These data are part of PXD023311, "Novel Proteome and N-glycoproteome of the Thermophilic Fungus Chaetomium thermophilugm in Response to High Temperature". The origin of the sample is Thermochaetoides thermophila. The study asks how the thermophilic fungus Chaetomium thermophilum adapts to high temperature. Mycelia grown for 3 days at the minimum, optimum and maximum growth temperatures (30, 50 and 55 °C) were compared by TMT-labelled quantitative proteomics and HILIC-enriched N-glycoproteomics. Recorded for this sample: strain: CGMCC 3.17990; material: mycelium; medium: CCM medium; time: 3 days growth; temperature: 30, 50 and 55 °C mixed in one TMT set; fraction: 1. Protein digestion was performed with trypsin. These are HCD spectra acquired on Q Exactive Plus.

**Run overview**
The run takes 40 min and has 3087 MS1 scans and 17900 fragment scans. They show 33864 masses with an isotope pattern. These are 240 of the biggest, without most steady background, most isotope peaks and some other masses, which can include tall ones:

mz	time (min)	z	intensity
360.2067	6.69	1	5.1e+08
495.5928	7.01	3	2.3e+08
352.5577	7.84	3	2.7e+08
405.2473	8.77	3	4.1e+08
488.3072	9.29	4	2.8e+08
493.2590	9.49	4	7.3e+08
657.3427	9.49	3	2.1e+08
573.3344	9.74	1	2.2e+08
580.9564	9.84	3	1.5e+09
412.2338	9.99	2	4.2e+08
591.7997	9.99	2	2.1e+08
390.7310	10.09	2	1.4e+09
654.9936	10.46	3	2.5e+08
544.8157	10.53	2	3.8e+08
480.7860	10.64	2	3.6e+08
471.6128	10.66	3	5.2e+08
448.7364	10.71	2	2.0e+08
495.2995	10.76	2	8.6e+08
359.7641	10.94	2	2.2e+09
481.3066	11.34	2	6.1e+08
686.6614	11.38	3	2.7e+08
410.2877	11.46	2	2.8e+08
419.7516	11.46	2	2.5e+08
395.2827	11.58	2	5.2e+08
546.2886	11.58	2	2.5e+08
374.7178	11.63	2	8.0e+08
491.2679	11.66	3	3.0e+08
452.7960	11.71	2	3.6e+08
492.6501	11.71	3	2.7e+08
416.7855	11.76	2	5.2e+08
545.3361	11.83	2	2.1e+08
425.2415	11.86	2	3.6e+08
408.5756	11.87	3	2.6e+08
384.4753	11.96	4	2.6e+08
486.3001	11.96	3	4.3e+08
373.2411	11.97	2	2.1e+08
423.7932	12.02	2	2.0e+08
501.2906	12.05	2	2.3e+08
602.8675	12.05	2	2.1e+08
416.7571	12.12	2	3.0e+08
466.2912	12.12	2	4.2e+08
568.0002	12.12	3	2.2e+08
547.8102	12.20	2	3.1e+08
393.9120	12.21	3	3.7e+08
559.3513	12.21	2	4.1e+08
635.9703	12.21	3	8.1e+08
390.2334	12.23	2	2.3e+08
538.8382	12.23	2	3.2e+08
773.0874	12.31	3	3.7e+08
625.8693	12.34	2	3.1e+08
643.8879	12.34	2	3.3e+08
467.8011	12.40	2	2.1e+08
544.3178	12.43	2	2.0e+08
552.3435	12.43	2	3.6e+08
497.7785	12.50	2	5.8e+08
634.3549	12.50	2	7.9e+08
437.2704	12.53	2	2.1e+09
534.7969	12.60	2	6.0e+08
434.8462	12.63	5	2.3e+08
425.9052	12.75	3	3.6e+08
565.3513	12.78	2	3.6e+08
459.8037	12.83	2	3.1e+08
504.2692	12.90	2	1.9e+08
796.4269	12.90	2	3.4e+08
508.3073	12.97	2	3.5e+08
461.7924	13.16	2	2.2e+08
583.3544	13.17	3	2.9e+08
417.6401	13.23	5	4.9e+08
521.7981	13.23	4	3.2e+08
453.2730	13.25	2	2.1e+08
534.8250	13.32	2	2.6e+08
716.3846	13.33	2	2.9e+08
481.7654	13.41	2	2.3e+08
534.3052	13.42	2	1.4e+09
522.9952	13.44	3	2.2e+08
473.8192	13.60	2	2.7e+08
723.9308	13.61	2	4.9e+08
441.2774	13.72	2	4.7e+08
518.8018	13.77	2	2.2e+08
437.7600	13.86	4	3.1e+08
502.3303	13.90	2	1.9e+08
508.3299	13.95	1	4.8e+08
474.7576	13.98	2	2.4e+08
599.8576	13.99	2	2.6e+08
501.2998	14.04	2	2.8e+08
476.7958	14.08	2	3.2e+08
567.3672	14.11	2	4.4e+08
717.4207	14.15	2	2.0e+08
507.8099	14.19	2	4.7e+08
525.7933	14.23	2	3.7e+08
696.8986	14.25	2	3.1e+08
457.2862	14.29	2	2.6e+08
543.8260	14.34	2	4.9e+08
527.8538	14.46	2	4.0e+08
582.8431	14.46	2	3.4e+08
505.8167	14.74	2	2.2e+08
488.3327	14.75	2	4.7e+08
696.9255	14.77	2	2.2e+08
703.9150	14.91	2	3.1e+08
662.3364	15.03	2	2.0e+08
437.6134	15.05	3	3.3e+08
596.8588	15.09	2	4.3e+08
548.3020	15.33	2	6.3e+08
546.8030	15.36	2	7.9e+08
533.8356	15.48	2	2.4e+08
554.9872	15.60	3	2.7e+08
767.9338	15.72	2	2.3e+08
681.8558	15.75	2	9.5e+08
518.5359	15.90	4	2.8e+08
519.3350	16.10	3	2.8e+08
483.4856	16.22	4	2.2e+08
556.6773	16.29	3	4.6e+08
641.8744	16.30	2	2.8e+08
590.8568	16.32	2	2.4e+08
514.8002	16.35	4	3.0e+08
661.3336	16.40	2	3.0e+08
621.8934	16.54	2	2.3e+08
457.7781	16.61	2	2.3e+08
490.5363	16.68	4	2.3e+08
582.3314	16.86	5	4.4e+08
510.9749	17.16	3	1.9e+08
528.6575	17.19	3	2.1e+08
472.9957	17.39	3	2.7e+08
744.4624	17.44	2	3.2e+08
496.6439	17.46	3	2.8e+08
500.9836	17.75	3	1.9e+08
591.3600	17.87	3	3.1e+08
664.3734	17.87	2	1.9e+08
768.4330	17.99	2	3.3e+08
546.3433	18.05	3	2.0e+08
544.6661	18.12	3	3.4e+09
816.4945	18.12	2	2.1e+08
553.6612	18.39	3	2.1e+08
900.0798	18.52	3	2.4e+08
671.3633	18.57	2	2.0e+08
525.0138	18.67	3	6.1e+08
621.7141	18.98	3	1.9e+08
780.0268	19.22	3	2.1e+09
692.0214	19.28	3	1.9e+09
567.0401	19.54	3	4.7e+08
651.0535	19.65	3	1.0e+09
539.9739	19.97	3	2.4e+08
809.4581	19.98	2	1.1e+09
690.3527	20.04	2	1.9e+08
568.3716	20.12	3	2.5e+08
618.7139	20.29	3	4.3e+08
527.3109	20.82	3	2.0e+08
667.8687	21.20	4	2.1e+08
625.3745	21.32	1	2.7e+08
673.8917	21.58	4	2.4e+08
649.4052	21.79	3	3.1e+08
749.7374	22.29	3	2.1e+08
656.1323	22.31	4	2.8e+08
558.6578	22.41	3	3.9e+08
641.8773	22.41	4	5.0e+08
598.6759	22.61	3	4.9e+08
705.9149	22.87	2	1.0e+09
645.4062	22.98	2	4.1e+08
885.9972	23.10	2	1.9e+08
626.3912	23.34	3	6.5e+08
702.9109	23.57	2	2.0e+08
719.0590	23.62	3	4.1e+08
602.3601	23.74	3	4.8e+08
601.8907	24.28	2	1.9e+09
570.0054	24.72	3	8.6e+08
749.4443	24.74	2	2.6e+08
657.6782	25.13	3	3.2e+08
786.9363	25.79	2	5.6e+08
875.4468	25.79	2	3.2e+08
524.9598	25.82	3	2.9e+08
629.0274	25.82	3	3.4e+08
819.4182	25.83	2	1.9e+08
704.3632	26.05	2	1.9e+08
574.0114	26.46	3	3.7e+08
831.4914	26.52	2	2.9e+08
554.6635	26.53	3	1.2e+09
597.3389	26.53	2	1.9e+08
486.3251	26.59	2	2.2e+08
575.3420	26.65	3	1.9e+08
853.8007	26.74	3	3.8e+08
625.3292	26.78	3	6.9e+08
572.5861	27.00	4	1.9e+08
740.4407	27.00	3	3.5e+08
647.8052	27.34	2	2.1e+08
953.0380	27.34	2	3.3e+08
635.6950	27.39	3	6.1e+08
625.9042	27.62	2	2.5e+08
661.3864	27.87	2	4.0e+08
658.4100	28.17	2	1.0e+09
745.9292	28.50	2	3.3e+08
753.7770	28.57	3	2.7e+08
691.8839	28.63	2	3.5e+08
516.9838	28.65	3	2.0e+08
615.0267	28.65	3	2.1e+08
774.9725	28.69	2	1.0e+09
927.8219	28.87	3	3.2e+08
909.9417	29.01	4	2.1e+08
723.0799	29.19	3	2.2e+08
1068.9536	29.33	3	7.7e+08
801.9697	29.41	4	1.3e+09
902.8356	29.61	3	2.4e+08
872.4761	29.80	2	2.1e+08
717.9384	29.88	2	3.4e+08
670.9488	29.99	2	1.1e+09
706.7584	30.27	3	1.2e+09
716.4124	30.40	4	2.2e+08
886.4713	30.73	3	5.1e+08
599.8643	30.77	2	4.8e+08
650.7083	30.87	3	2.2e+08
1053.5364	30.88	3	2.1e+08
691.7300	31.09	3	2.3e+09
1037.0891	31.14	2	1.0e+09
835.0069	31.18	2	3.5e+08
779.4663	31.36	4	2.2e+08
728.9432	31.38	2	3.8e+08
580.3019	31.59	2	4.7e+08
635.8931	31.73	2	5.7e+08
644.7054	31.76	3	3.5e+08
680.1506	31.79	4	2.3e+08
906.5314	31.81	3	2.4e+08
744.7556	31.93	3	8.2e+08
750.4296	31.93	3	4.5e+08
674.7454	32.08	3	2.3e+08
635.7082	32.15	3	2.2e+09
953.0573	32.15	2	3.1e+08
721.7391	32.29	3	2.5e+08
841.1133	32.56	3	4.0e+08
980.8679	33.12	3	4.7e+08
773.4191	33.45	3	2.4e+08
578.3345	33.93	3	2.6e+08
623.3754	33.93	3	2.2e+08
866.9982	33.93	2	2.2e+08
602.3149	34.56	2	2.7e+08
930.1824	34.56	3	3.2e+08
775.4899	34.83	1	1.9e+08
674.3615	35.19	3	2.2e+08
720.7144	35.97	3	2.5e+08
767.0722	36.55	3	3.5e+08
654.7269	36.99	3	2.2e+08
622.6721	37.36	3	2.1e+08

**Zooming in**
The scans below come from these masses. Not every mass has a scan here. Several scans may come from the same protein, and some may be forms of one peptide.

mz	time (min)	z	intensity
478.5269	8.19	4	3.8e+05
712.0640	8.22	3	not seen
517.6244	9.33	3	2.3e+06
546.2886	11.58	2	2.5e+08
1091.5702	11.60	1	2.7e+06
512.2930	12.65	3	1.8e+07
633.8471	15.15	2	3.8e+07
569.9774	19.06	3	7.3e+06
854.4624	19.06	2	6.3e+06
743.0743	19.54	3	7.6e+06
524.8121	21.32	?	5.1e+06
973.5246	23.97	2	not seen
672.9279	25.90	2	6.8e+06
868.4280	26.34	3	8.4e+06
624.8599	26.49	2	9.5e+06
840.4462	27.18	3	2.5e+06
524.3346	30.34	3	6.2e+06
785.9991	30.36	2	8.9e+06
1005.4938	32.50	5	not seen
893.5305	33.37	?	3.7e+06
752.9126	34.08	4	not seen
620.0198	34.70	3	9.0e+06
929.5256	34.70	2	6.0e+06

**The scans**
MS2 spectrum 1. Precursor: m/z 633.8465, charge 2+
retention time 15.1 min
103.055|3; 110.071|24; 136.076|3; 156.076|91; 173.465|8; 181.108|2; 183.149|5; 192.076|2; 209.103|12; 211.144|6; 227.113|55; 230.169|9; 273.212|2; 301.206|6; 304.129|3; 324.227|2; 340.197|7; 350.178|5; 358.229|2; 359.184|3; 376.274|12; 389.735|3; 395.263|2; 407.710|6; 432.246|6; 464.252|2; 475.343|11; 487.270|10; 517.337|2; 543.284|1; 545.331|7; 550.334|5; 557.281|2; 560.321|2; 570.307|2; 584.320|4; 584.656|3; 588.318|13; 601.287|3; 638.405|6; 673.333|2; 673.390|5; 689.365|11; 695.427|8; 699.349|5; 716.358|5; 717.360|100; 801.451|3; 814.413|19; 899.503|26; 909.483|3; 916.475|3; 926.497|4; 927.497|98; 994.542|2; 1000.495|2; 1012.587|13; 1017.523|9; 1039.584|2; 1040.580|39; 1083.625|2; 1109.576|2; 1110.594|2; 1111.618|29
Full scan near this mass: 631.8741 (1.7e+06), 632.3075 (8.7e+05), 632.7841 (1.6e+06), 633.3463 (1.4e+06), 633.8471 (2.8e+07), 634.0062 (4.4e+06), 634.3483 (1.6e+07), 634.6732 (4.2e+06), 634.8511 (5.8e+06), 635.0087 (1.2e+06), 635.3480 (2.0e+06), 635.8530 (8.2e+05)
Putative IDs:
#1 (tmt)-AGETEPLIAH, very high
Source protein: Reticulon-like protein (CTHT_0038600, G0S8M4, Chaetomium thermophilum)
Marked peaks: 156.08 [y(1)] | 227.11 [y(2)] | 340.20 [y(3)] | 550.33 [y(5)] | 301.21 [b(1)] | 358.23 [b(2)] | 487.27 [b(3)] | 588.32 [b(4)] | 717.36 [b(5)] | 814.41 [b(6)] | 927.50 [b(7)] | 1040.58 [b(8)] | 1111.62 [b(9)] | 209.10 [y(2)-H2O] | 570.31 [b(4)-H2O] | 699.35 [b(5)-H2O] | 273.21 [a(1)] | 560.32 [a(4)] | 689.37 [a(5)] | 899.50 [a(7)] | 1012.59 [a(8)] | 1083.63 [a(9)] | 183.15 [PL-CO internal] | 211.14 [PL internal] | 324.23 [PLI internal] | 395.26 [PLIA internal] | 110.07 [immonium H] | 230.17 [cleaved tag]

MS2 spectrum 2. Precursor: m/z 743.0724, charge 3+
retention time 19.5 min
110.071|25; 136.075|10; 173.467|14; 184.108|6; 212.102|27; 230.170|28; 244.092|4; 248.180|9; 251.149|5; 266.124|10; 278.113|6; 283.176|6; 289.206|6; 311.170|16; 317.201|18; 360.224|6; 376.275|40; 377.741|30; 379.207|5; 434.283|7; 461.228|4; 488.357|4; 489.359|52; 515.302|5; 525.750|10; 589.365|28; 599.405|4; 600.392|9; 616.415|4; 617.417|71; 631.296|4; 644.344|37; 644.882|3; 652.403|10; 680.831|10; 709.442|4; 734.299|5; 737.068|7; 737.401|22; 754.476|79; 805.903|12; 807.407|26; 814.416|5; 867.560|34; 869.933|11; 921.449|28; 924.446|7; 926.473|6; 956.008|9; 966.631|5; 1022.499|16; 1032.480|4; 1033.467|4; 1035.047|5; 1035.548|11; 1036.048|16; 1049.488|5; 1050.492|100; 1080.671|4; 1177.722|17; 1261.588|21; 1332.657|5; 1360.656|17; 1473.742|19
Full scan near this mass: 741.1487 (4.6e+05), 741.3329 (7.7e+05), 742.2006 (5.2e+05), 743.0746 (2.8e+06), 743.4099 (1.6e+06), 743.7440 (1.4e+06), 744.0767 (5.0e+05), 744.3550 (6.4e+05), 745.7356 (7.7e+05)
Putative IDs:
#1 (tmt)-SPTEYNEPNVLHQIK(tmt), very high
Source protein: Myosin-1 (CTHT_0058670, G0SCX1, Chaetomium thermophilum)
Marked peaks: 376.28 [y(1)] | 489.36 [y(2)] | 617.42 [y(3)] | 754.48 [y(4)] | 377.74 [y(4)(2+)] | 867.56 [y(5)] | 434.28 [y(5)(2+)] | 966.63 [y(6)] | 1080.67 [y(7)] | 1177.72 [y(8)] | 589.37 [y(8)(2+)] | 956.01 [y(14)(2+)] | 317.20 [b(1)] | 515.30 [b(3)] | 644.34 [b(4)] | 807.41 [b(5)] | 921.45 [b(6)] | 1050.49 [b(7)] | 1261.59 [b(9)] | 1360.66 [b(10)] | 1473.74 [b(11)] | 805.90 [b(12)(2+)] | 869.93 [b(13)(2+)] | 926.47 [b(14)(2+)] | 599.41 [y(3)-H2O] | 600.39 [y(3)-NH3] | 644.88 [y(9)-H2O(2+)] | 1032.48 [b(7)-H2O] | 1033.47 [b(7)-NH3] | 289.21 [a(1)] | 1022.50 [a(7)] | 1332.66 [a(10)] | 737.07 [precursor-H2O(3+)] | 737.40 [precursor-NH3(3+)] | 184.11 [PN-CO internal] | 212.10 [PN internal] | 244.09 [NE internal] | 251.15 [LH internal] | 266.12 [HQ internal] | 278.11 [YN internal] | 311.17 [PNV internal] | 379.21 [LHQ internal] | 734.30 [PTEYNE internal] | 110.07 [immonium H] | 136.08 [immonium Y] | 230.17 [cleaved tag]

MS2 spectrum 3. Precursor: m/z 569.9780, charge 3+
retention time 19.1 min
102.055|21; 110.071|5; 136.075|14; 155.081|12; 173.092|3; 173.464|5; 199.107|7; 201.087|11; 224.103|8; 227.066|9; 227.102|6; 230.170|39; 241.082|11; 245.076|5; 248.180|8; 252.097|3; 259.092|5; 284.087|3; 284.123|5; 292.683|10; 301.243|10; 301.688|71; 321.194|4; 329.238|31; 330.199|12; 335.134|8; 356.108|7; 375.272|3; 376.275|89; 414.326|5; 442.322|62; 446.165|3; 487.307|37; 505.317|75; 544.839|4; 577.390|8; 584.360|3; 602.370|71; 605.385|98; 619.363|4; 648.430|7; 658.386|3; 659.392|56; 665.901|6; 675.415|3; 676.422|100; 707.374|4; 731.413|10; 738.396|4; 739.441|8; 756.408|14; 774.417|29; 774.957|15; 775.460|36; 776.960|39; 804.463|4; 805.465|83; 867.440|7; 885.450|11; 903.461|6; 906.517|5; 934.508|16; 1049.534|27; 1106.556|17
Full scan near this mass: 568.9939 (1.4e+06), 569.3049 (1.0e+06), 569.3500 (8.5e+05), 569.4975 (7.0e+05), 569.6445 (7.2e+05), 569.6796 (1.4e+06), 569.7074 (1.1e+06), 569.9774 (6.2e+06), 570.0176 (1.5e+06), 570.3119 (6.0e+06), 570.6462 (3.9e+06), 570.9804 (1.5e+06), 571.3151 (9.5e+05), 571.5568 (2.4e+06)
Putative IDs:
#1 (tmt)-VIYAEEDGPEK(tmt), very high
Source protein: Endonuclease (CTHT_0069470, G0SHB9, Chaetomium thermophilum)
Marked peaks: 376.28 [y(1)] | 505.32 [y(2)] | 602.37 [y(3)] | 301.69 [y(3)(2+)] | 659.39 [y(4)] | 330.20 [y(4)(2+)] | 774.42 [y(5)] | 903.46 [y(6)] | 329.24 [b(1)] | 442.32 [b(2)] | 605.39 [b(3)] | 676.42 [b(4)] | 805.47 [b(5)] | 934.51 [b(6)] | 1049.53 [b(7)] | 1106.56 [b(8)] | 487.31 [y(2)-H2O] | 584.36 [y(3)-H2O] | 292.68 [y(3)-H2O(2+)] | 321.19 [y(4)-H2O(2+)] | 756.41 [y(5)-H2O] | 885.45 [y(6)-H2O] | 301.24 [a(1)] | 414.33 [a(2)] | 577.39 [a(3)] | 648.43 [a(4)] | 906.52 [a(6)] | 155.08 [GP internal] | 173.09 [AE-CO internal] | 199.11 [PE-CO internal] | 201.09 [AE internal] | 227.07 [ED-H2O internal] | 227.10 [PE internal] | 241.08 [EE-H2O internal] | 245.08 [ED internal] | 259.09 [EE internal] | 284.12 [GPE internal] | 102.06 [immonium E] | 136.08 [immonium Y] | 230.17 [cleaved tag]

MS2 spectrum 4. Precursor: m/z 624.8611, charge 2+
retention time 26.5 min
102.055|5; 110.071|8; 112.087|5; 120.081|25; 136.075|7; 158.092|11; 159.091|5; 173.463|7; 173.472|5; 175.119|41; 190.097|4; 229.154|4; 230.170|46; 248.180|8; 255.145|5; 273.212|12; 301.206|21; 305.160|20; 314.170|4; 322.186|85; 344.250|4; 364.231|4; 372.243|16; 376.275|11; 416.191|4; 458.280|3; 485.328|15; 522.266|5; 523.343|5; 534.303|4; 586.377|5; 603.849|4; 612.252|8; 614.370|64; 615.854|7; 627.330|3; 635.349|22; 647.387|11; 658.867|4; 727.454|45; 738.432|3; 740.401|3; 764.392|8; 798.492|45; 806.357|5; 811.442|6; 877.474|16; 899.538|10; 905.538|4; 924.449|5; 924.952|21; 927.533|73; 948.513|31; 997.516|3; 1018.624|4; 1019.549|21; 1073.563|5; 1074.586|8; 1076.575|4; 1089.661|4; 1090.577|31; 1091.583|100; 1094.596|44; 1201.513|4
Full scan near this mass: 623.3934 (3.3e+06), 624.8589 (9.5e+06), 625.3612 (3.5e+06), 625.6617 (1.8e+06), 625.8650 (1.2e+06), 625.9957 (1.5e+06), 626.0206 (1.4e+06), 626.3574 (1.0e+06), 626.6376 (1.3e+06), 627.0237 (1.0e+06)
Putative IDs:
#1 (tmt)-AALELAEFR, very high
Source protein: C3H1-type domain-containing protein (CTHT_0018920, G0S2Y3, Chaetomium thermophilum)
Marked peaks: 175.12 [y(1)] | 322.19 [y(2)] | 522.27 [y(4)] | 635.35 [y(5)] | 764.39 [y(6)] | 877.47 [y(7)] | 948.51 [y(8)] | 301.21 [b(1)] | 372.24 [b(2)] | 485.33 [b(3)] | 614.37 [b(4)] | 727.45 [b(5)] | 798.49 [b(6)] | 927.53 [b(7)] | 158.09 [y(1)-NH3] | 305.16 [y(2)-NH3] | 273.21 [a(1)] | 344.25 [a(2)] | 586.38 [a(4)] | 899.54 [a(7)] | 615.85 [precursor-H2O(2+)] | 314.17 [ALE internal] | 102.06 [immonium E] | 112.09 [immonium R-NH3] | 120.08 [immonium F] | 230.17 [cleaved tag]

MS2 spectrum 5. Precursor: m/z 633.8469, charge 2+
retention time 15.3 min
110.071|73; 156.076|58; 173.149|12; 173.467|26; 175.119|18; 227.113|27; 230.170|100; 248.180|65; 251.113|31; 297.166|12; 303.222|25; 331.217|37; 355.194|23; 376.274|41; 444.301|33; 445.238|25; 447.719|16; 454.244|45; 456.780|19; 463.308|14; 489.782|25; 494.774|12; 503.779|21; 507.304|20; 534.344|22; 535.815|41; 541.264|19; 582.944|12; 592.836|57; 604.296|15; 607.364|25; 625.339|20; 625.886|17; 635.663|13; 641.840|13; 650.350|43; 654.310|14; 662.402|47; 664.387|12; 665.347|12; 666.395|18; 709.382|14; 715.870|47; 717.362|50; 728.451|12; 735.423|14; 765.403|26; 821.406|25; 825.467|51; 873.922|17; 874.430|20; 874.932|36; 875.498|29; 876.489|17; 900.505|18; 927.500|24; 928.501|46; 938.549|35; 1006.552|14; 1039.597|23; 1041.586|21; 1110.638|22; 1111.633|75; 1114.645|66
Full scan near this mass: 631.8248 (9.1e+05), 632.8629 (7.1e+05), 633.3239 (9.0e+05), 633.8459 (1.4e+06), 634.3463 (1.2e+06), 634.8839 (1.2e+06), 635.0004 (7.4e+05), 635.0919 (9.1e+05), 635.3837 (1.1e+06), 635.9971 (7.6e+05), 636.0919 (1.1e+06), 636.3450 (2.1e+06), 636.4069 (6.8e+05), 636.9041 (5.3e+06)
The same precursor as scan 1 and at about the same time. Recurring here: that scan's b(5), b(7), b(9), y(1) and y(2).
Putative IDs:
#1 (tmt)-AGETEPLIAH, high
Source protein: Reticulon-like protein (CTHT_0038600, G0S8M4, Chaetomium thermophilum)
Marked peaks: 156.08 [y(1)] | 227.11 [y(2)] | 717.36 [b(5)] | 927.50 [b(7)] | 1111.63 [b(9)] | 625.34 [precursor-NH3(2+)] | 110.07 [immonium H] | 230.17 [cleaved tag]

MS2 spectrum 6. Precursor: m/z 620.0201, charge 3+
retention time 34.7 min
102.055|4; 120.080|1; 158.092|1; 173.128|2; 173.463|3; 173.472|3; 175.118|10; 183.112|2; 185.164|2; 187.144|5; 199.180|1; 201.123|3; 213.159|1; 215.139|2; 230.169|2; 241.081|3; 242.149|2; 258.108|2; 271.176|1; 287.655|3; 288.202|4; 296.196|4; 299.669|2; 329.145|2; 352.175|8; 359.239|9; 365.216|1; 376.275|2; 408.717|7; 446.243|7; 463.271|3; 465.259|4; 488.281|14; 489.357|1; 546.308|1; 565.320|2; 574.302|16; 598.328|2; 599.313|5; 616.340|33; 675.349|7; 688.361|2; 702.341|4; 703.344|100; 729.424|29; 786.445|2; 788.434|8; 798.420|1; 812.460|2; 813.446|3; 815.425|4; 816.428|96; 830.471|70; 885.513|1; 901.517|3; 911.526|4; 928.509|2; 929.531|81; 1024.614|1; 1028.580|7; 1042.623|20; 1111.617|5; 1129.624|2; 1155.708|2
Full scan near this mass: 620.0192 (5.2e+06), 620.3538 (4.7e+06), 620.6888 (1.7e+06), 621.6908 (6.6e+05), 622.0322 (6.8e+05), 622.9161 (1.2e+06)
Putative IDs:
#1 (tmt)-SEQELIVTLQEALR, very high
Source protein: CDP-diacylglycerol--glycerol-3-phosphate 3-phosphatidyltransferase (CTHT_0027700, G0S776, Chaetomium thermophilum)
Marked peaks: 175.12 [y(1)] | 288.20 [y(2)] | 359.24 [y(3)] | 488.28 [y(4)] | 616.34 [y(5)] | 729.42 [y(6)] | 365.22 [y(6)(2+)] | 830.47 [y(7)] | 1042.62 [y(9)] | 1155.71 [y(10)] | 446.24 [b(2)] | 574.30 [b(3)] | 703.34 [b(4)] | 816.43 [b(5)] | 1028.58 [b(7)] | 1129.62 [b(8)] | 158.09 [y(1)-NH3] | 271.18 [y(2)-NH3] | 598.33 [y(5)-H2O] | 599.31 [y(5)-NH3] | 299.67 [y(5)-H2O(2+)] | 812.46 [y(7)-H2O] | 813.45 [y(7)-NH3] | 911.53 [y(8)-H2O] | 1024.61 [y(9)-H2O] | 798.42 [b(5)-H2O] | 1111.62 [b(8)-H2O] | 546.31 [a(3)] | 675.35 [a(4)] | 788.43 [a(5)] | 929.53 [precursor(2+)] | 173.13 [VT-CO internal] | 183.11 [VT-H2O internal] | 185.16 [IV-CO internal] | 187.14 [TL-CO internal] | 201.12 [VT internal] | 213.16 [IV internal] | 215.14 [TL internal] | 242.15 [LQ internal] | 258.11 [EQ internal] | 329.15 [QEA internal] | 102.06 [immonium E] | 230.17 [cleaved tag]

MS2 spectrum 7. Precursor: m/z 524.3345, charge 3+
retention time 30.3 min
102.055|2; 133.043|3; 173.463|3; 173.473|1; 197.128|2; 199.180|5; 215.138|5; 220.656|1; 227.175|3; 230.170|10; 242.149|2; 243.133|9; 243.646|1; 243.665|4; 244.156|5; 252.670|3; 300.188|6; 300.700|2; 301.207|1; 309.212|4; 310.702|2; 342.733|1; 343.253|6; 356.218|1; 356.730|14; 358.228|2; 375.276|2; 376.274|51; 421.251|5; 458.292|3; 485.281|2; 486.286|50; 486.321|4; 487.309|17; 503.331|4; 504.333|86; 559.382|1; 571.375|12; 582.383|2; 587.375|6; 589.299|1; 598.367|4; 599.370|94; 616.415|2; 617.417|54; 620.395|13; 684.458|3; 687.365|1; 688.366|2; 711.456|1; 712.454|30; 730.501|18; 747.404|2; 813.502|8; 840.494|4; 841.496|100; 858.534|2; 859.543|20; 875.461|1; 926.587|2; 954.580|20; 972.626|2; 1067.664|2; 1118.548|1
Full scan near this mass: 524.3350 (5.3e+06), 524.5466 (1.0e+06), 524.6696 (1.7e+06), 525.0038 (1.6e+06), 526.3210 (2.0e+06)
Putative IDs:
#1 (tmt)-AGQIIEILQK(tmt), very high
Source protein: Myosin-1 (CTHT_0058670, G0SCX1, Chaetomium thermophilum)
Marked peaks: 376.27 [y(1)] | 504.33 [y(2)] | 252.67 [y(2)(2+)] | 617.42 [y(3)] | 309.21 [y(3)(2+)] | 730.50 [y(4)] | 859.54 [y(5)] | 972.63 [y(6)] | 301.21 [b(1)] | 358.23 [b(2)] | 486.29 [b(3)] | 599.37 [b(4)] | 712.45 [b(5)] | 841.50 [b(6)] | 954.58 [b(7)] | 1067.66 [b(8)] | 486.32 [y(2)-H2O] | 487.31 [y(2)-NH3] | 244.16 [y(2)-NH3(2+)] | 300.70 [y(3)-NH3(2+)] | 458.29 [a(3)] | 571.38 [a(4)] | 684.46 [a(5)] | 813.50 [a(6)] | 926.59 [a(7)] | 199.18 [II-CO internal] | 215.14 [IE-CO internal] | 227.18 [II internal] | 242.15 [QI internal] | 243.13 [IE internal] | 356.22 [IIE internal] | 102.06 [immonium E] | 230.17 [cleaved tag]

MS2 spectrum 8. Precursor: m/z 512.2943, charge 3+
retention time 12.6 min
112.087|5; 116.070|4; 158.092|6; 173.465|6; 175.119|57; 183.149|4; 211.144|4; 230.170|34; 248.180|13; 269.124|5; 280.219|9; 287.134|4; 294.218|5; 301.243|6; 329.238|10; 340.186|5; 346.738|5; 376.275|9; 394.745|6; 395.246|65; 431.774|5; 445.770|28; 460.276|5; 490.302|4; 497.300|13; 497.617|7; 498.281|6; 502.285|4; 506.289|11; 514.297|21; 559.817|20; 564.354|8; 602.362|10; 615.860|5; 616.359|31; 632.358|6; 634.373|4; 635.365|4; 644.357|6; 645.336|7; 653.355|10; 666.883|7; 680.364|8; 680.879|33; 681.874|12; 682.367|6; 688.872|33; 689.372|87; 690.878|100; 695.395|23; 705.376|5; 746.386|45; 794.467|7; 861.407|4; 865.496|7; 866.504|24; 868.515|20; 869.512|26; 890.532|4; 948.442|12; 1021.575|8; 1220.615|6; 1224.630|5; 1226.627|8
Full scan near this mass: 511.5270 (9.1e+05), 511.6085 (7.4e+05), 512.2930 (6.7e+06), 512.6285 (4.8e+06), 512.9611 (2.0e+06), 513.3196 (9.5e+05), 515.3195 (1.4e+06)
Putative IDs:
#1 (tmt)-K(tmt)SDTMPLER, very high
Source protein: Reticulon-like protein (CTHT_0038600, G0S8M4, Chaetomium thermophilum)
Marked peaks: 175.12 [y(1)] | 514.30 [y(4)] | 645.34 [y(5)] | 746.39 [y(6)] | 861.41 [y(7)] | 948.44 [y(8)] | 294.22 [b(1)(2+)] | 395.25 [b(3)(2+)] | 890.53 [b(4)] | 445.77 [b(4)(2+)] | 1021.58 [b(5)] | 559.82 [b(6)(2+)] | 616.36 [b(7)(2+)] | 680.88 [b(8)(2+)] | 158.09 [y(1)-NH3] | 287.13 [y(2)-NH3] | 502.29 [b(5)-H2O(2+)] | 506.29 [precursor-H2O(3+)] | 340.19 [PLE internal] | 112.09 [immonium R-NH3] | 230.17 [cleaved tag]

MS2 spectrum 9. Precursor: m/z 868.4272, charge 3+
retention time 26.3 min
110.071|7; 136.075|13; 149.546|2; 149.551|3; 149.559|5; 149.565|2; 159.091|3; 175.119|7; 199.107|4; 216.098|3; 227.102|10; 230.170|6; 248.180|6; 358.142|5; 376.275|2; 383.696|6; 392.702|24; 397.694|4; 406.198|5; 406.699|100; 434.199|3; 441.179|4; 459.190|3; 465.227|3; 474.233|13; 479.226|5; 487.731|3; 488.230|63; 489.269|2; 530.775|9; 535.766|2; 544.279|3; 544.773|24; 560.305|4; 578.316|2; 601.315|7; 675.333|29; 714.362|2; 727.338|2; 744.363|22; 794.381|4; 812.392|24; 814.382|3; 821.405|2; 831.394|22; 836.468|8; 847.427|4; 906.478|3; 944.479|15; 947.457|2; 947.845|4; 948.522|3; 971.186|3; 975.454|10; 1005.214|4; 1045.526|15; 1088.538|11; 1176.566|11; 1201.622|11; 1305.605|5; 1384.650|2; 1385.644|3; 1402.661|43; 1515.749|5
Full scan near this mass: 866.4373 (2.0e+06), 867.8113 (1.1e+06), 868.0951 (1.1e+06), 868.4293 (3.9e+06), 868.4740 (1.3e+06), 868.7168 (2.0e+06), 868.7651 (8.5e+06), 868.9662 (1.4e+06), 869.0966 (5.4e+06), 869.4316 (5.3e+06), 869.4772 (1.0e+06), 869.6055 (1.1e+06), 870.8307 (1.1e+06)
Putative IDs:
#1 (tmt)-VC(cam)AN(deam)HYILPEMTLSPNVGSDR, very high
Source protein: Ran-specific GTPase-activating protein 1-like protein (CTHT_0026550, G0S6K6, Chaetomium thermophilum)
Marked peaks: 175.12 [y(1)] | 434.20 [y(4)] | 744.36 [y(7)] | 831.39 [y(8)] | 944.48 [y(9)] | 1045.53 [y(10)] | 1176.57 [y(11)] | 1305.61 [y(12)] | 1402.66 [y(13)] | 1515.75 [y(14)] | 489.27 [b(2)] | 560.31 [b(3)] | 675.33 [b(4)] | 812.39 [b(5)] | 406.70 [b(5)(2+)] | 975.45 [b(6)] | 488.23 [b(6)(2+)] | 1088.54 [b(7)] | 544.77 [b(7)(2+)] | 1201.62 [b(8)] | 601.32 [b(8)(2+)] | 714.36 [b(10)(2+)] | 727.34 [y(7)-NH3] | 1384.65 [y(13)-H2O] | 1385.64 [y(13)-NH3] | 794.38 [b(5)-H2O] | 397.69 [b(5)-H2O(2+)] | 479.23 [b(6)-H2O(2+)] | 535.77 [b(7)-H2O(2+)] | 821.41 [b(12)-H2O(2+)] | 947.46 [a(6)] | 199.11 [PE-CO internal] | 227.10 [PE internal] | 358.14 [PEM internal] | 459.19 [PEMT internal] | 110.07 [immonium H] | 136.08 [immonium Y] | 230.17 [cleaved tag]

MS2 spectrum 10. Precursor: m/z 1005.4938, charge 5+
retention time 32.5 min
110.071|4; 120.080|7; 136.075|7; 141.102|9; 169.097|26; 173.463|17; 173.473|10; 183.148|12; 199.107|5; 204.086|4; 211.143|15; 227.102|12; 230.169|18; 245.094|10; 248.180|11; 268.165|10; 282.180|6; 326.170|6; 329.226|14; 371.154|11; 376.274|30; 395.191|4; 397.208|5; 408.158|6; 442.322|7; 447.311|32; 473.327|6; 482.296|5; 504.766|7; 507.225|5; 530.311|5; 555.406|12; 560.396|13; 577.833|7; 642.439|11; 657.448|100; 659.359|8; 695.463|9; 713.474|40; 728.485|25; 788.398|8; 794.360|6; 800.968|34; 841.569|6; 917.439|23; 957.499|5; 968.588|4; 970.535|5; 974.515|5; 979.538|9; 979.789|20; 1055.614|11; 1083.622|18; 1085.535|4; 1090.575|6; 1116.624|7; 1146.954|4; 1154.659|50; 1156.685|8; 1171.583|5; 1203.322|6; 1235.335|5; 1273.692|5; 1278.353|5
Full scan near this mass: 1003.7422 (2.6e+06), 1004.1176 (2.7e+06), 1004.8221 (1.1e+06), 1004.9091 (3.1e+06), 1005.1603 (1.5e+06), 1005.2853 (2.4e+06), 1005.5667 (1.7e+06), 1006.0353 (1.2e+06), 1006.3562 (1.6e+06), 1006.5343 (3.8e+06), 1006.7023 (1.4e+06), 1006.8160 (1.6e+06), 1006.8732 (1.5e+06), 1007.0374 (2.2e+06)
Putative IDs: no reliable match

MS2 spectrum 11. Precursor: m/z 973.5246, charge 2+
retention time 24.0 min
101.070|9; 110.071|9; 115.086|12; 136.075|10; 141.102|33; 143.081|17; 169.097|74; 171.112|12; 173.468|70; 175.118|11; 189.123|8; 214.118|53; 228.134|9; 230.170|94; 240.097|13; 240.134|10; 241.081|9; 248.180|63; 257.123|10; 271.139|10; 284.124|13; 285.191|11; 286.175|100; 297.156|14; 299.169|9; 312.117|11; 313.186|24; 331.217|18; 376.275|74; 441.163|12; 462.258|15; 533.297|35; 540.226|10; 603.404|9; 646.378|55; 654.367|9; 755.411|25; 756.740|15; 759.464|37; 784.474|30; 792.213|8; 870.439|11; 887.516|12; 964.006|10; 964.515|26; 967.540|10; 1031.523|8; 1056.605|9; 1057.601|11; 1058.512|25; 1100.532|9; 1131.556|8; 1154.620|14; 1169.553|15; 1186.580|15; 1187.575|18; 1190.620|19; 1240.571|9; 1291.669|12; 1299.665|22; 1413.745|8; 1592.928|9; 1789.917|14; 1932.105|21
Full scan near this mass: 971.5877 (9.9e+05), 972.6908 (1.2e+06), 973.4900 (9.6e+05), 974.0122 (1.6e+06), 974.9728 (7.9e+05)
Putative IDs:
#1 (tmt)-TMALIQSTDTYDK(tmt) as its M+1 isotope, very high
Source protein: Serine/threonine-protein kinase TOR (CTHT_0046380, G0S9M0, Chaetomium thermophilum)
Marked peaks: 376.28 [y(1)] | 654.37 [y(3)] | 755.41 [y(4)] | 870.44 [y(5)] | 1058.51 [y(7)] | 1186.58 [y(8)] | 1299.67 [y(9)] | 331.22 [b(1)] | 462.26 [b(2)] | 533.30 [b(3)] | 646.38 [b(4)] | 759.46 [b(5)] | 887.52 [b(6)] | 1190.62 [b(9)] | 1291.67 [b(10)] | 1169.55 [y(8)-NH3] | 1057.60 [b(8)-H2O] | 964.01 [precursor-H2O(2+)] | 964.52 [precursor-NH3(2+)] | 101.07 [immonium Q] | 136.08 [immonium Y] | 230.17 [cleaved tag] | 1187.58 [y(8) M+1]

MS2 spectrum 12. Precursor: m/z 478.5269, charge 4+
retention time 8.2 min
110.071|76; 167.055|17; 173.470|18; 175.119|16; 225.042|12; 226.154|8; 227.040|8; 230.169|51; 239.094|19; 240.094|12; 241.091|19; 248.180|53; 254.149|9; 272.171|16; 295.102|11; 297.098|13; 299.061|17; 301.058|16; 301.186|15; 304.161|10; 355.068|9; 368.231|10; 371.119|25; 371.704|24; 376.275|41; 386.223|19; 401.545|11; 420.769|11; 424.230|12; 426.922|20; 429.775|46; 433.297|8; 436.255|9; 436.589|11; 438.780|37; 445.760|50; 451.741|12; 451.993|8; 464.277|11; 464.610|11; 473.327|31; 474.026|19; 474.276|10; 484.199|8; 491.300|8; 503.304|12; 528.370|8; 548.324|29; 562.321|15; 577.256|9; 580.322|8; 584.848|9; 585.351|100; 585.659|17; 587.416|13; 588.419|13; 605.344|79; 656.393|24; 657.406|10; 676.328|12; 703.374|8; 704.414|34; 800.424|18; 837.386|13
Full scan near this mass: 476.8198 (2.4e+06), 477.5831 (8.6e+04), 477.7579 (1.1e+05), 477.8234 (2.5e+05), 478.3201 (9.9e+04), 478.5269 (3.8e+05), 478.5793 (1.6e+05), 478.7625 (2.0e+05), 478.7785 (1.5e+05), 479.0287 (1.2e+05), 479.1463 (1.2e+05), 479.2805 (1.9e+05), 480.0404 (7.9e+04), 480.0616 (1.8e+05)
Putative IDs:
#1 (tmt)-VSSPK(tmt)PDHGGDK(tmt), very high
Source protein: Calcineurin-like phosphoesterase domain-containing protein (CTHT_0030330, G0S3R3, Chaetomium thermophilum)
Marked peaks: 376.28 [y(1)] | 491.30 [y(2)] | 548.32 [y(3)] | 605.34 [y(4)] | 371.70 [y(5)(2+)] | 503.30 [b(3)] | 585.35 [b(7)(2+)] | 436.26 [b(8)(3+)] | 474.28 [b(10)(3+)] | 474.03 [precursor-H2O(4+)] | 110.07 [immonium H] | 230.17 [cleaved tag] | 436.59 [b(8)(3+) M+1]

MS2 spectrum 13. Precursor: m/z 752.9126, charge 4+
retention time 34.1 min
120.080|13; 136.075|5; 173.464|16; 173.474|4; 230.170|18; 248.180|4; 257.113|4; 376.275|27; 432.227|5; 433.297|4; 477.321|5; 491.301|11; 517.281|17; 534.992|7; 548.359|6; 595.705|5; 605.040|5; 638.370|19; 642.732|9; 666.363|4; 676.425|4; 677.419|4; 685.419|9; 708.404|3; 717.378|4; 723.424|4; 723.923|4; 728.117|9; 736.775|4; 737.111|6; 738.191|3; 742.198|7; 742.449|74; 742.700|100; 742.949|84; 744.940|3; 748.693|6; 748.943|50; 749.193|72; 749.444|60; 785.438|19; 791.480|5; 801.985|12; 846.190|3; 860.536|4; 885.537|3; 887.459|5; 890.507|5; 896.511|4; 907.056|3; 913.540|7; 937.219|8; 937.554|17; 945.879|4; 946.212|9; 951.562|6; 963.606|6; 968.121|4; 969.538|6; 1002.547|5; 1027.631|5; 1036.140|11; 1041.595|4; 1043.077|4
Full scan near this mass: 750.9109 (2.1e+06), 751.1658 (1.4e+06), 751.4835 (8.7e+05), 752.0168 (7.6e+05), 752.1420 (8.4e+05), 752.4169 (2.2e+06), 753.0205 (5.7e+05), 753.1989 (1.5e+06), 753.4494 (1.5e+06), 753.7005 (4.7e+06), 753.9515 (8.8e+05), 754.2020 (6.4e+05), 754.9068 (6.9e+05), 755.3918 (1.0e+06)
Putative IDs:
#1 (tmt)-IVC(cam)DLIESVRPPGIFSAM(ox)NDATK(tmt) as its M+1 isotope, very low
Source protein: Myosin-1 (CTHT_0058670, G0SCX1, Chaetomium thermophilum), if the peptide is right
Marked peaks: 376.28 [y(1)] | 477.32 [y(2)] | 548.36 [y(3)] | 717.38 [b(4)] | 120.08 [immonium F] | 230.17 [cleaved tag]

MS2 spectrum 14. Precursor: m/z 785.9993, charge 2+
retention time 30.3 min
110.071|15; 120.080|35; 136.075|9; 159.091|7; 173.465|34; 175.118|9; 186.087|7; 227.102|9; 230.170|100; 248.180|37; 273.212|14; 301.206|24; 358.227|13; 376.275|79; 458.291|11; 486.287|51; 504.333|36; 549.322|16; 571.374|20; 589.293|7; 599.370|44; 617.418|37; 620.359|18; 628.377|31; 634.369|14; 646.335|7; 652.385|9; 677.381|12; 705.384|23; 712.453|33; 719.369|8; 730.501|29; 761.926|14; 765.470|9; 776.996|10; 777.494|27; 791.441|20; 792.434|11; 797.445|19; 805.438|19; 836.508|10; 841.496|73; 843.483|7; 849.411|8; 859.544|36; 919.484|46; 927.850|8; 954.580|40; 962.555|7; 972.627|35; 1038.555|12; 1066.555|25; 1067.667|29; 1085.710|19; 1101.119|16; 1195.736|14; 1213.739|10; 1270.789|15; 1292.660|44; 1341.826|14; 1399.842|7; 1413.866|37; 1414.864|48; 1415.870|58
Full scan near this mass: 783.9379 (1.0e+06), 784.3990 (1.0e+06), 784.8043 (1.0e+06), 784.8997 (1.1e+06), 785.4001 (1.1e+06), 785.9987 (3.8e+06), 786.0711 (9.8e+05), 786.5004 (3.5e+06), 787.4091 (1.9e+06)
Same neutral mass as scan 7, in a different charge state and at about the same time. Shared peaks include that scan's b(7), b(8), y(1), y(2), y(3), y(4), y(5) and y(6).
Putative IDs:
#1 (tmt)-AGQIIEILQK(tmt), very high
Source protein: Myosin-1 (CTHT_0058670, G0SCX1, Chaetomium thermophilum)
Marked peaks: 376.28 [y(1)] | 504.33 [y(2)] | 617.42 [y(3)] | 730.50 [y(4)] | 859.54 [y(5)] | 972.63 [y(6)] | 1085.71 [y(7)] | 1270.79 [y(9)] | 301.21 [b(1)] | 358.23 [b(2)] | 486.29 [b(3)] | 599.37 [b(4)] | 712.45 [b(5)] | 841.50 [b(6)] | 954.58 [b(7)] | 1067.67 [b(8)] | 273.21 [a(1)] | 458.29 [a(3)] | 571.37 [a(4)] | 777.00 [precursor-H2O(2+)] | 186.09 [GQ internal] | 230.17 [cleaved tag]

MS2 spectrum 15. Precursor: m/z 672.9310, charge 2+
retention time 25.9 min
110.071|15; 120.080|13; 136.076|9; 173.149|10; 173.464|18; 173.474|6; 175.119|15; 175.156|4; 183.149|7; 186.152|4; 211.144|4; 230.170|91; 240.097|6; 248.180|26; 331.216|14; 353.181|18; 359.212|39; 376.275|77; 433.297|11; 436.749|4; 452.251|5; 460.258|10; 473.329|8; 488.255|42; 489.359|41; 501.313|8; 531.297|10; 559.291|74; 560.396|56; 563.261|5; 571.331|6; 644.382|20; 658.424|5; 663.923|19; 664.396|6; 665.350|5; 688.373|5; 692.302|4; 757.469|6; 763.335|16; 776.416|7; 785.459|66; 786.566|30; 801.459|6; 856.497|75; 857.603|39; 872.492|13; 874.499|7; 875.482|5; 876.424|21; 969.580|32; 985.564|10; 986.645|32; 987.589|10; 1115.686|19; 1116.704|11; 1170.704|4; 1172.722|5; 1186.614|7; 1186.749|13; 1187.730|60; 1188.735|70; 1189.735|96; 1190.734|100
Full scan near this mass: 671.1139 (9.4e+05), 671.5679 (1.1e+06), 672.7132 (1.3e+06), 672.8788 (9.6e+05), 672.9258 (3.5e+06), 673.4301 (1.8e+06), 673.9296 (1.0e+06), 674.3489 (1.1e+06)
Putative IDs:
#1 (tmt)-EEAILALK(tmt), high
Source protein: DNA replication licensing factor MCM3 (CTHT_0034110, G0S643, Chaetomium thermophilum)
Marked peaks: 376.28 [y(1)] | 489.36 [y(2)] | 560.40 [y(3)] | 786.57 [y(5)] | 857.60 [y(6)] | 986.65 [y(7)] | 359.21 [b(1)] | 488.26 [b(2)] | 559.29 [b(3)] | 785.46 [b(5)] | 856.50 [b(6)] | 969.58 [b(7)] | 331.22 [a(1)] | 460.26 [a(2)] | 531.30 [a(3)] | 757.47 [a(5)] | 663.92 [precursor-H2O(2+)] | 230.17 [cleaved tag]

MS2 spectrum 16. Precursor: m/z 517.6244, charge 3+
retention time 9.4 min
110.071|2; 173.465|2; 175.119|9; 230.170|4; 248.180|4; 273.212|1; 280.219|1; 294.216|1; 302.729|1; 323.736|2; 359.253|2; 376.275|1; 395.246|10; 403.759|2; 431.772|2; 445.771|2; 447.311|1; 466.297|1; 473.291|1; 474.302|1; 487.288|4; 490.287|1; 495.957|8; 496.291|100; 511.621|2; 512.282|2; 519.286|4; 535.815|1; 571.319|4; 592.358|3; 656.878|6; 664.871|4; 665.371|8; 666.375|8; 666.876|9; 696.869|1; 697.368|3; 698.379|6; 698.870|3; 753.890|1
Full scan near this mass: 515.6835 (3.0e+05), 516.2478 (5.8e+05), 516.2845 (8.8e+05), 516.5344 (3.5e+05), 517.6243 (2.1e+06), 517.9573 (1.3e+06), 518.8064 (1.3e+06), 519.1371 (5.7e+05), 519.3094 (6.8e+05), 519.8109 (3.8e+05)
Compared with scan 8, the neutral mass is about 15.99 Da heavier. Recurring here: scan 8's b(1)(2+), b(3)(2+), b(4)(2+) and y(1).
Putative IDs:
#1 (tmt)-K(tmt)SDTM(ox)PLER, very high
Source protein: Reticulon-like protein (CTHT_0038600, G0S8M4, Chaetomium thermophilum)
Marked peaks: 175.12 [y(1)] | 294.22 [b(1)(2+)] | 395.25 [b(3)(2+)] | 445.77 [b(4)(2+)] | 519.29 [b(5)(2+)] | 496.29 [y(4)-H2O] | 698.38 [y(6)-CH4SO] | 511.62 [precursor-H2O(3+)] | 230.17 [cleaved tag]

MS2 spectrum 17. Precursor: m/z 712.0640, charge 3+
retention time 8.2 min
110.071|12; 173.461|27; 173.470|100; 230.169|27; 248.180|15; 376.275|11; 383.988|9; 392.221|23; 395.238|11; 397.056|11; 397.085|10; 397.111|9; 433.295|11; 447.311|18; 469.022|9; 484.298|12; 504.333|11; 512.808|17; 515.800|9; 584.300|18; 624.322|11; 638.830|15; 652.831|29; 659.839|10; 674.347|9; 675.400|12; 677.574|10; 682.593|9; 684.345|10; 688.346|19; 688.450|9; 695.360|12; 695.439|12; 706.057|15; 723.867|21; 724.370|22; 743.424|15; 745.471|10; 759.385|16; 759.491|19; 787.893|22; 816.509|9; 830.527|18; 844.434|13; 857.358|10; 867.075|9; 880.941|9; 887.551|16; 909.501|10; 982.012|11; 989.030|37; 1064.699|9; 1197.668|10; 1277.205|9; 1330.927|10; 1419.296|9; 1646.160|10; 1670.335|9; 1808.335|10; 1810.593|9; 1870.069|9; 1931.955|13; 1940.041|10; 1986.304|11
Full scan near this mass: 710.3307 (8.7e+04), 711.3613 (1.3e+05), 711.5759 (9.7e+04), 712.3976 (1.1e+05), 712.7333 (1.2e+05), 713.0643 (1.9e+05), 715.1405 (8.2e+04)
Putative IDs:
#1 (tmt)-SVAQQH(cam)TEHAAQIAK(tmt), moderate
Source protein: Reticulon-like protein (CTHT_0038600, G0S8M4, Chaetomium thermophilum), if the peptide is right
Marked peaks: 376.28 [y(1)] | 447.31 [y(2)] | 688.45 [y(4)] | 759.49 [y(5)] | 830.53 [y(6)] | 484.30 [y(7)(2+)] | 1197.67 [y(9)] | 909.50 [y(14)(2+)] | 743.42 [b(5)] | 584.30 [b(8)(2+)] | 652.83 [b(9)(2+)] | 688.35 [b(10)(2+)] | 723.87 [b(11)(2+)] | 787.89 [b(12)(2+)] | 844.43 [b(13)(2+)] | 706.06 [precursor-H2O(3+)] | 110.07 [immonium H] | 230.17 [cleaved tag] | 724.37 [b(11)(2+) M+1]

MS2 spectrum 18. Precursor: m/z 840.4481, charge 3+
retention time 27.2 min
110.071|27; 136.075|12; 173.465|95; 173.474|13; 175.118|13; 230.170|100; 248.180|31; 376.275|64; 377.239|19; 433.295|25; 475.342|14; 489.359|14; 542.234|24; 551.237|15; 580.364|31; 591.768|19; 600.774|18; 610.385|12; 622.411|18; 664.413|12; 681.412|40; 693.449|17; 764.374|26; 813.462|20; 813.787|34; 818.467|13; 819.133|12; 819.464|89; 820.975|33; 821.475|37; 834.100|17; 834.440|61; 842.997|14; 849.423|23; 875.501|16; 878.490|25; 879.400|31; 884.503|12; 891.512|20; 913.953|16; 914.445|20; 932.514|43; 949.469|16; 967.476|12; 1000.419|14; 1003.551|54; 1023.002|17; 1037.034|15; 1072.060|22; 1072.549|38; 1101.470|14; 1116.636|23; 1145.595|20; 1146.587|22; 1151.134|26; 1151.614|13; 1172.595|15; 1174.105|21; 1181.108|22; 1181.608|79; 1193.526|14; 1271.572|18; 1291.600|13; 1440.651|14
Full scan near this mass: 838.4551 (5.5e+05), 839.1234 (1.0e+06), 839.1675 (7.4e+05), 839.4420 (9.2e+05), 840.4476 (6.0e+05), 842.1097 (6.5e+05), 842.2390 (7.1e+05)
Putative IDs:
#1 (tmt)-FANSDN(deam)ANEFK(tmt)EAFVK(tmt), very high
Source protein: Ran-specific GTPase-activating protein 1-like protein (CTHT_0026550, G0S6K6, Chaetomium thermophilum)
Marked peaks: 376.28 [y(1)] | 475.34 [y(2)] | 622.41 [y(3)] | 693.45 [y(4)] | 820.98 [y(10)(2+)] | 878.49 [y(11)(2+)] | 1072.06 [y(15)(2+)] | 377.24 [b(1)] | 764.37 [b(5)] | 879.40 [b(6)] | 1193.53 [b(9)] | 849.42 [b(11)(2+)] | 913.95 [b(12)(2+)] | 949.47 [b(13)(2+)] | 1023.00 [b(14)(2+)] | 1072.55 [b(15)(2+)] | 834.44 [precursor-H2O(3+)] | 230.17 [cleaved tag] | 821.48 [y(10)(2+) M+1]

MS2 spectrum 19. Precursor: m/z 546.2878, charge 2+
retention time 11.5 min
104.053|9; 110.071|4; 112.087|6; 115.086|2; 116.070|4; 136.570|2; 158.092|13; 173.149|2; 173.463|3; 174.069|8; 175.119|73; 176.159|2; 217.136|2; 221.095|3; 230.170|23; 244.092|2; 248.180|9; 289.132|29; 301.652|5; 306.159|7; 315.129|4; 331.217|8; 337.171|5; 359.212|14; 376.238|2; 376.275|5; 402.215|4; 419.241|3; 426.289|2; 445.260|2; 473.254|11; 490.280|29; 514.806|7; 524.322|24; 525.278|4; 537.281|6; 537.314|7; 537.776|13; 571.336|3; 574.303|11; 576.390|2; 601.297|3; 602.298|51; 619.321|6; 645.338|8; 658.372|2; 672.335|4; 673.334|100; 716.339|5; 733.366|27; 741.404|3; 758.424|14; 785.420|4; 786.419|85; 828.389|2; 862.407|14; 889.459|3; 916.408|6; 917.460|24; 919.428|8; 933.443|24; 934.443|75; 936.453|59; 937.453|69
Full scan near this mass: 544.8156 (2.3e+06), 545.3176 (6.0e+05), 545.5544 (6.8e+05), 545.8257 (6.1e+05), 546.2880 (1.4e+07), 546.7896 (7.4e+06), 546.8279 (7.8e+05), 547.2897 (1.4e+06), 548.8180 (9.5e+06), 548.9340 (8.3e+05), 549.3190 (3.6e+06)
Putative IDs:
#1 (tmt)-ENEAIMR, very high
Source protein: Ran-specific GTPase-activating protein 1-like protein (CTHT_0026550, G0S6K6, Chaetomium thermophilum)
Marked peaks: 175.12 [y(1)] | 306.16 [y(2)] | 419.24 [y(3)] | 490.28 [y(4)] | 619.32 [y(5)] | 733.37 [y(6)] | 359.21 [b(1)] | 473.25 [b(2)] | 602.30 [b(3)] | 673.33 [b(4)] | 786.42 [b(5)] | 917.46 [b(6)] | 158.09 [y(1)-NH3] | 289.13 [y(2)-NH3] | 402.22 [y(3)-NH3] | 301.65 [y(5)-NH3(2+)] | 716.34 [y(6)-NH3] | 331.22 [a(1)] | 445.26 [a(2)] | 574.30 [a(3)] | 645.34 [a(4)] | 758.42 [a(5)] | 889.46 [a(6)] | 537.28 [precursor-H2O(2+)] | 537.78 [precursor-NH3(2+)] | 244.09 [NE internal] | 315.13 [NEA internal] | 104.05 [immonium M] | 112.09 [immonium R-NH3] | 230.17 [cleaved tag]

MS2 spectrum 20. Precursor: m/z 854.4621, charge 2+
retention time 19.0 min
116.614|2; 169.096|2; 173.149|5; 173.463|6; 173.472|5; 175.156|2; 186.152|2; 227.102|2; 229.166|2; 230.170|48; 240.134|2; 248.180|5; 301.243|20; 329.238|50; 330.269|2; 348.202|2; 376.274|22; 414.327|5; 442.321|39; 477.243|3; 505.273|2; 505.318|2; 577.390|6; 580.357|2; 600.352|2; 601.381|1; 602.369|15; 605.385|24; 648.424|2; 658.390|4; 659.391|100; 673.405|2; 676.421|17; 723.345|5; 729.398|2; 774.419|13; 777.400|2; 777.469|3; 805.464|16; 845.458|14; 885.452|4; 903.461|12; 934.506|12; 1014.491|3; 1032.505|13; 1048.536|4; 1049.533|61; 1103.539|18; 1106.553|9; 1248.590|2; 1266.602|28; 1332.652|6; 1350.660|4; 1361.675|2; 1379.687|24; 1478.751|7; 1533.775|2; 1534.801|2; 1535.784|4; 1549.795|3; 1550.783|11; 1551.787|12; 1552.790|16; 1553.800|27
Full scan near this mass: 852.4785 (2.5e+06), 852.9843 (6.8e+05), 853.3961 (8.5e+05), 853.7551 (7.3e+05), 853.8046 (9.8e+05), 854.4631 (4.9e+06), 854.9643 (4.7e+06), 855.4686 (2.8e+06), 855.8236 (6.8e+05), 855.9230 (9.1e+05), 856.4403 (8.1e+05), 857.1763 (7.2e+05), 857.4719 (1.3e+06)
Same neutral mass as scan 3, in a different charge state and at about the same time. Recurring here: scan 3's b(7), b(8), y(1), y(2), y(3), y(4), y(5) and y(6).
Putative IDs:
#1 (tmt)-VIYAEEDGPEK(tmt), very high
Source protein: Endonuclease (CTHT_0069470, G0SHB9, Chaetomium thermophilum)
Marked peaks: 376.27 [y(1)] | 505.32 [y(2)] | 602.37 [y(3)] | 659.39 [y(4)] | 774.42 [y(5)] | 903.46 [y(6)] | 1032.51 [y(7)] | 1103.54 [y(8)] | 1266.60 [y(9)] | 1379.69 [y(10)] | 329.24 [b(1)] | 442.32 [b(2)] | 605.39 [b(3)] | 676.42 [b(4)] | 805.46 [b(5)] | 934.51 [b(6)] | 1049.53 [b(7)] | 1106.55 [b(8)] | 1332.65 [b(10)] | 885.45 [y(6)-H2O] | 1014.49 [y(7)-H2O] | 1248.59 [y(9)-H2O] | 1361.68 [y(10)-H2O] | 301.24 [a(1)] | 414.33 [a(2)] | 577.39 [a(3)] | 648.42 [a(4)] | 777.47 [a(5)] | 845.46 [precursor-H2O(2+)] | 227.10 [PE internal] | 230.17 [cleaved tag]

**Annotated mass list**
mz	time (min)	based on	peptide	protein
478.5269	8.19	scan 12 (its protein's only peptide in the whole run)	(tmt)-VSSPK(tmt)PDHGGDK(tmt)	Calcineurin-like phosphoesterase domain-containing protein (G0S3R3) (rests on one peptide)
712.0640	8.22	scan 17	(tmt)-SVAQQH(cam)TEHAAQIAK(tmt) (uncertain)	Reticulon-like protein (G0S8M4), if the peptide is right
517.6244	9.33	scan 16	(tmt)-K(tmt)SDTM(ox)PLER	Reticulon-like protein (G0S8M4)
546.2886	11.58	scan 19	(tmt)-ENEAIMR	Ran-specific GTPase-activating protein 1-like protein (G0S6K6)
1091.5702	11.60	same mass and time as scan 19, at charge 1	(tmt)-ENEAIMR	Ran-specific GTPase-activating protein 1-like protein (G0S6K6)
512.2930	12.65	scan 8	(tmt)-K(tmt)SDTMPLER	Reticulon-like protein (G0S8M4)
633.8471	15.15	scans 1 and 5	(tmt)-AGETEPLIAH	Reticulon-like protein (G0S8M4)
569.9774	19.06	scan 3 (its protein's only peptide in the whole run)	(tmt)-VIYAEEDGPEK(tmt)	Endonuclease (G0SHB9) (rests on one peptide)
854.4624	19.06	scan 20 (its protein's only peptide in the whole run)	(tmt)-VIYAEEDGPEK(tmt)	Endonuclease (G0SHB9) (rests on one peptide)
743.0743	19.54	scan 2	(tmt)-SPTEYNEPNVLHQIK(tmt)	Myosin-1 (G0SCX1)
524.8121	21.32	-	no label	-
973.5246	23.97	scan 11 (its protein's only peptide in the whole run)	(tmt)-TMALIQSTDTYDK(tmt) as its M+1 isotope	Serine/threonine-protein kinase TOR (G0S9M0) (rests on one peptide)
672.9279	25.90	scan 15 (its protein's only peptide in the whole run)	(tmt)-EEAILALK(tmt)	DNA replication licensing factor MCM3 (G0S643) (rests on one peptide)
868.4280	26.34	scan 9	(tmt)-VC(cam)AN(deam)HYILPEMTLSPNVGSDR	Ran-specific GTPase-activating protein 1-like protein (G0S6K6)
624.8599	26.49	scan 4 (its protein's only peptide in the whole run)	(tmt)-AALELAEFR	C3H1-type domain-containing protein (G0S2Y3) (rests on one peptide)
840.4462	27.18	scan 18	(tmt)-FANSDN(deam)ANEFK(tmt)EAFVK(tmt)	Ran-specific GTPase-activating protein 1-like protein (G0S6K6)
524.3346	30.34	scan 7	(tmt)-AGQIIEILQK(tmt)	Myosin-1 (G0SCX1)
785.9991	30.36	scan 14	(tmt)-AGQIIEILQK(tmt)	Myosin-1 (G0SCX1)
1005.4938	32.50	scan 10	no label	-
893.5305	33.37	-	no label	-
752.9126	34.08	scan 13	(tmt)-IVC(cam)DLIESVRPPGIFSAM(ox)NDATK(tmt) as its M+1 isotope (only a guess)	Myosin-1 (G0SCX1), if the peptide is right
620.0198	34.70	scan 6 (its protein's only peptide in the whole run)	(tmt)-SEQELIVTLQEALR	CDP-diacylglycerol--glycerol-3-phosphate 3-phosphatidyltransferase (G0S776) (rests on one peptide)
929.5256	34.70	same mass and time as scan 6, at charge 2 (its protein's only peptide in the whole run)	(tmt)-SEQELIVTLQEALR	CDP-diacylglycerol--glycerol-3-phosphate 3-phosphatidyltransferase (G0S776) (rests on one peptide)

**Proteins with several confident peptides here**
- Scans 1, 5, 8 and 16: 2 peptides of Reticulon-like protein (CTHT_0038600, G0S8M4, Chaetomium thermophilum). These scans cover residues 79-87 and 349-358 of its 358 residues. Scan 17 may belong here too.
- Scans 2, 7 and 14: 2 peptides of Myosin-1 (CTHT_0058670, G0SCX1, Chaetomium thermophilum). These scans cover residues 614-628 and 1083-1092 of its 1214 residues. Scan 13 may belong here too.
- Scans 9, 18 and 19: 3 peptides of Ran-specific GTPase-activating protein 1-like protein (CTHT_0026550, G0S6K6, Chaetomium thermophilum). These scans cover residues 149-169, 193-208 and 212-218 of its 240 residues.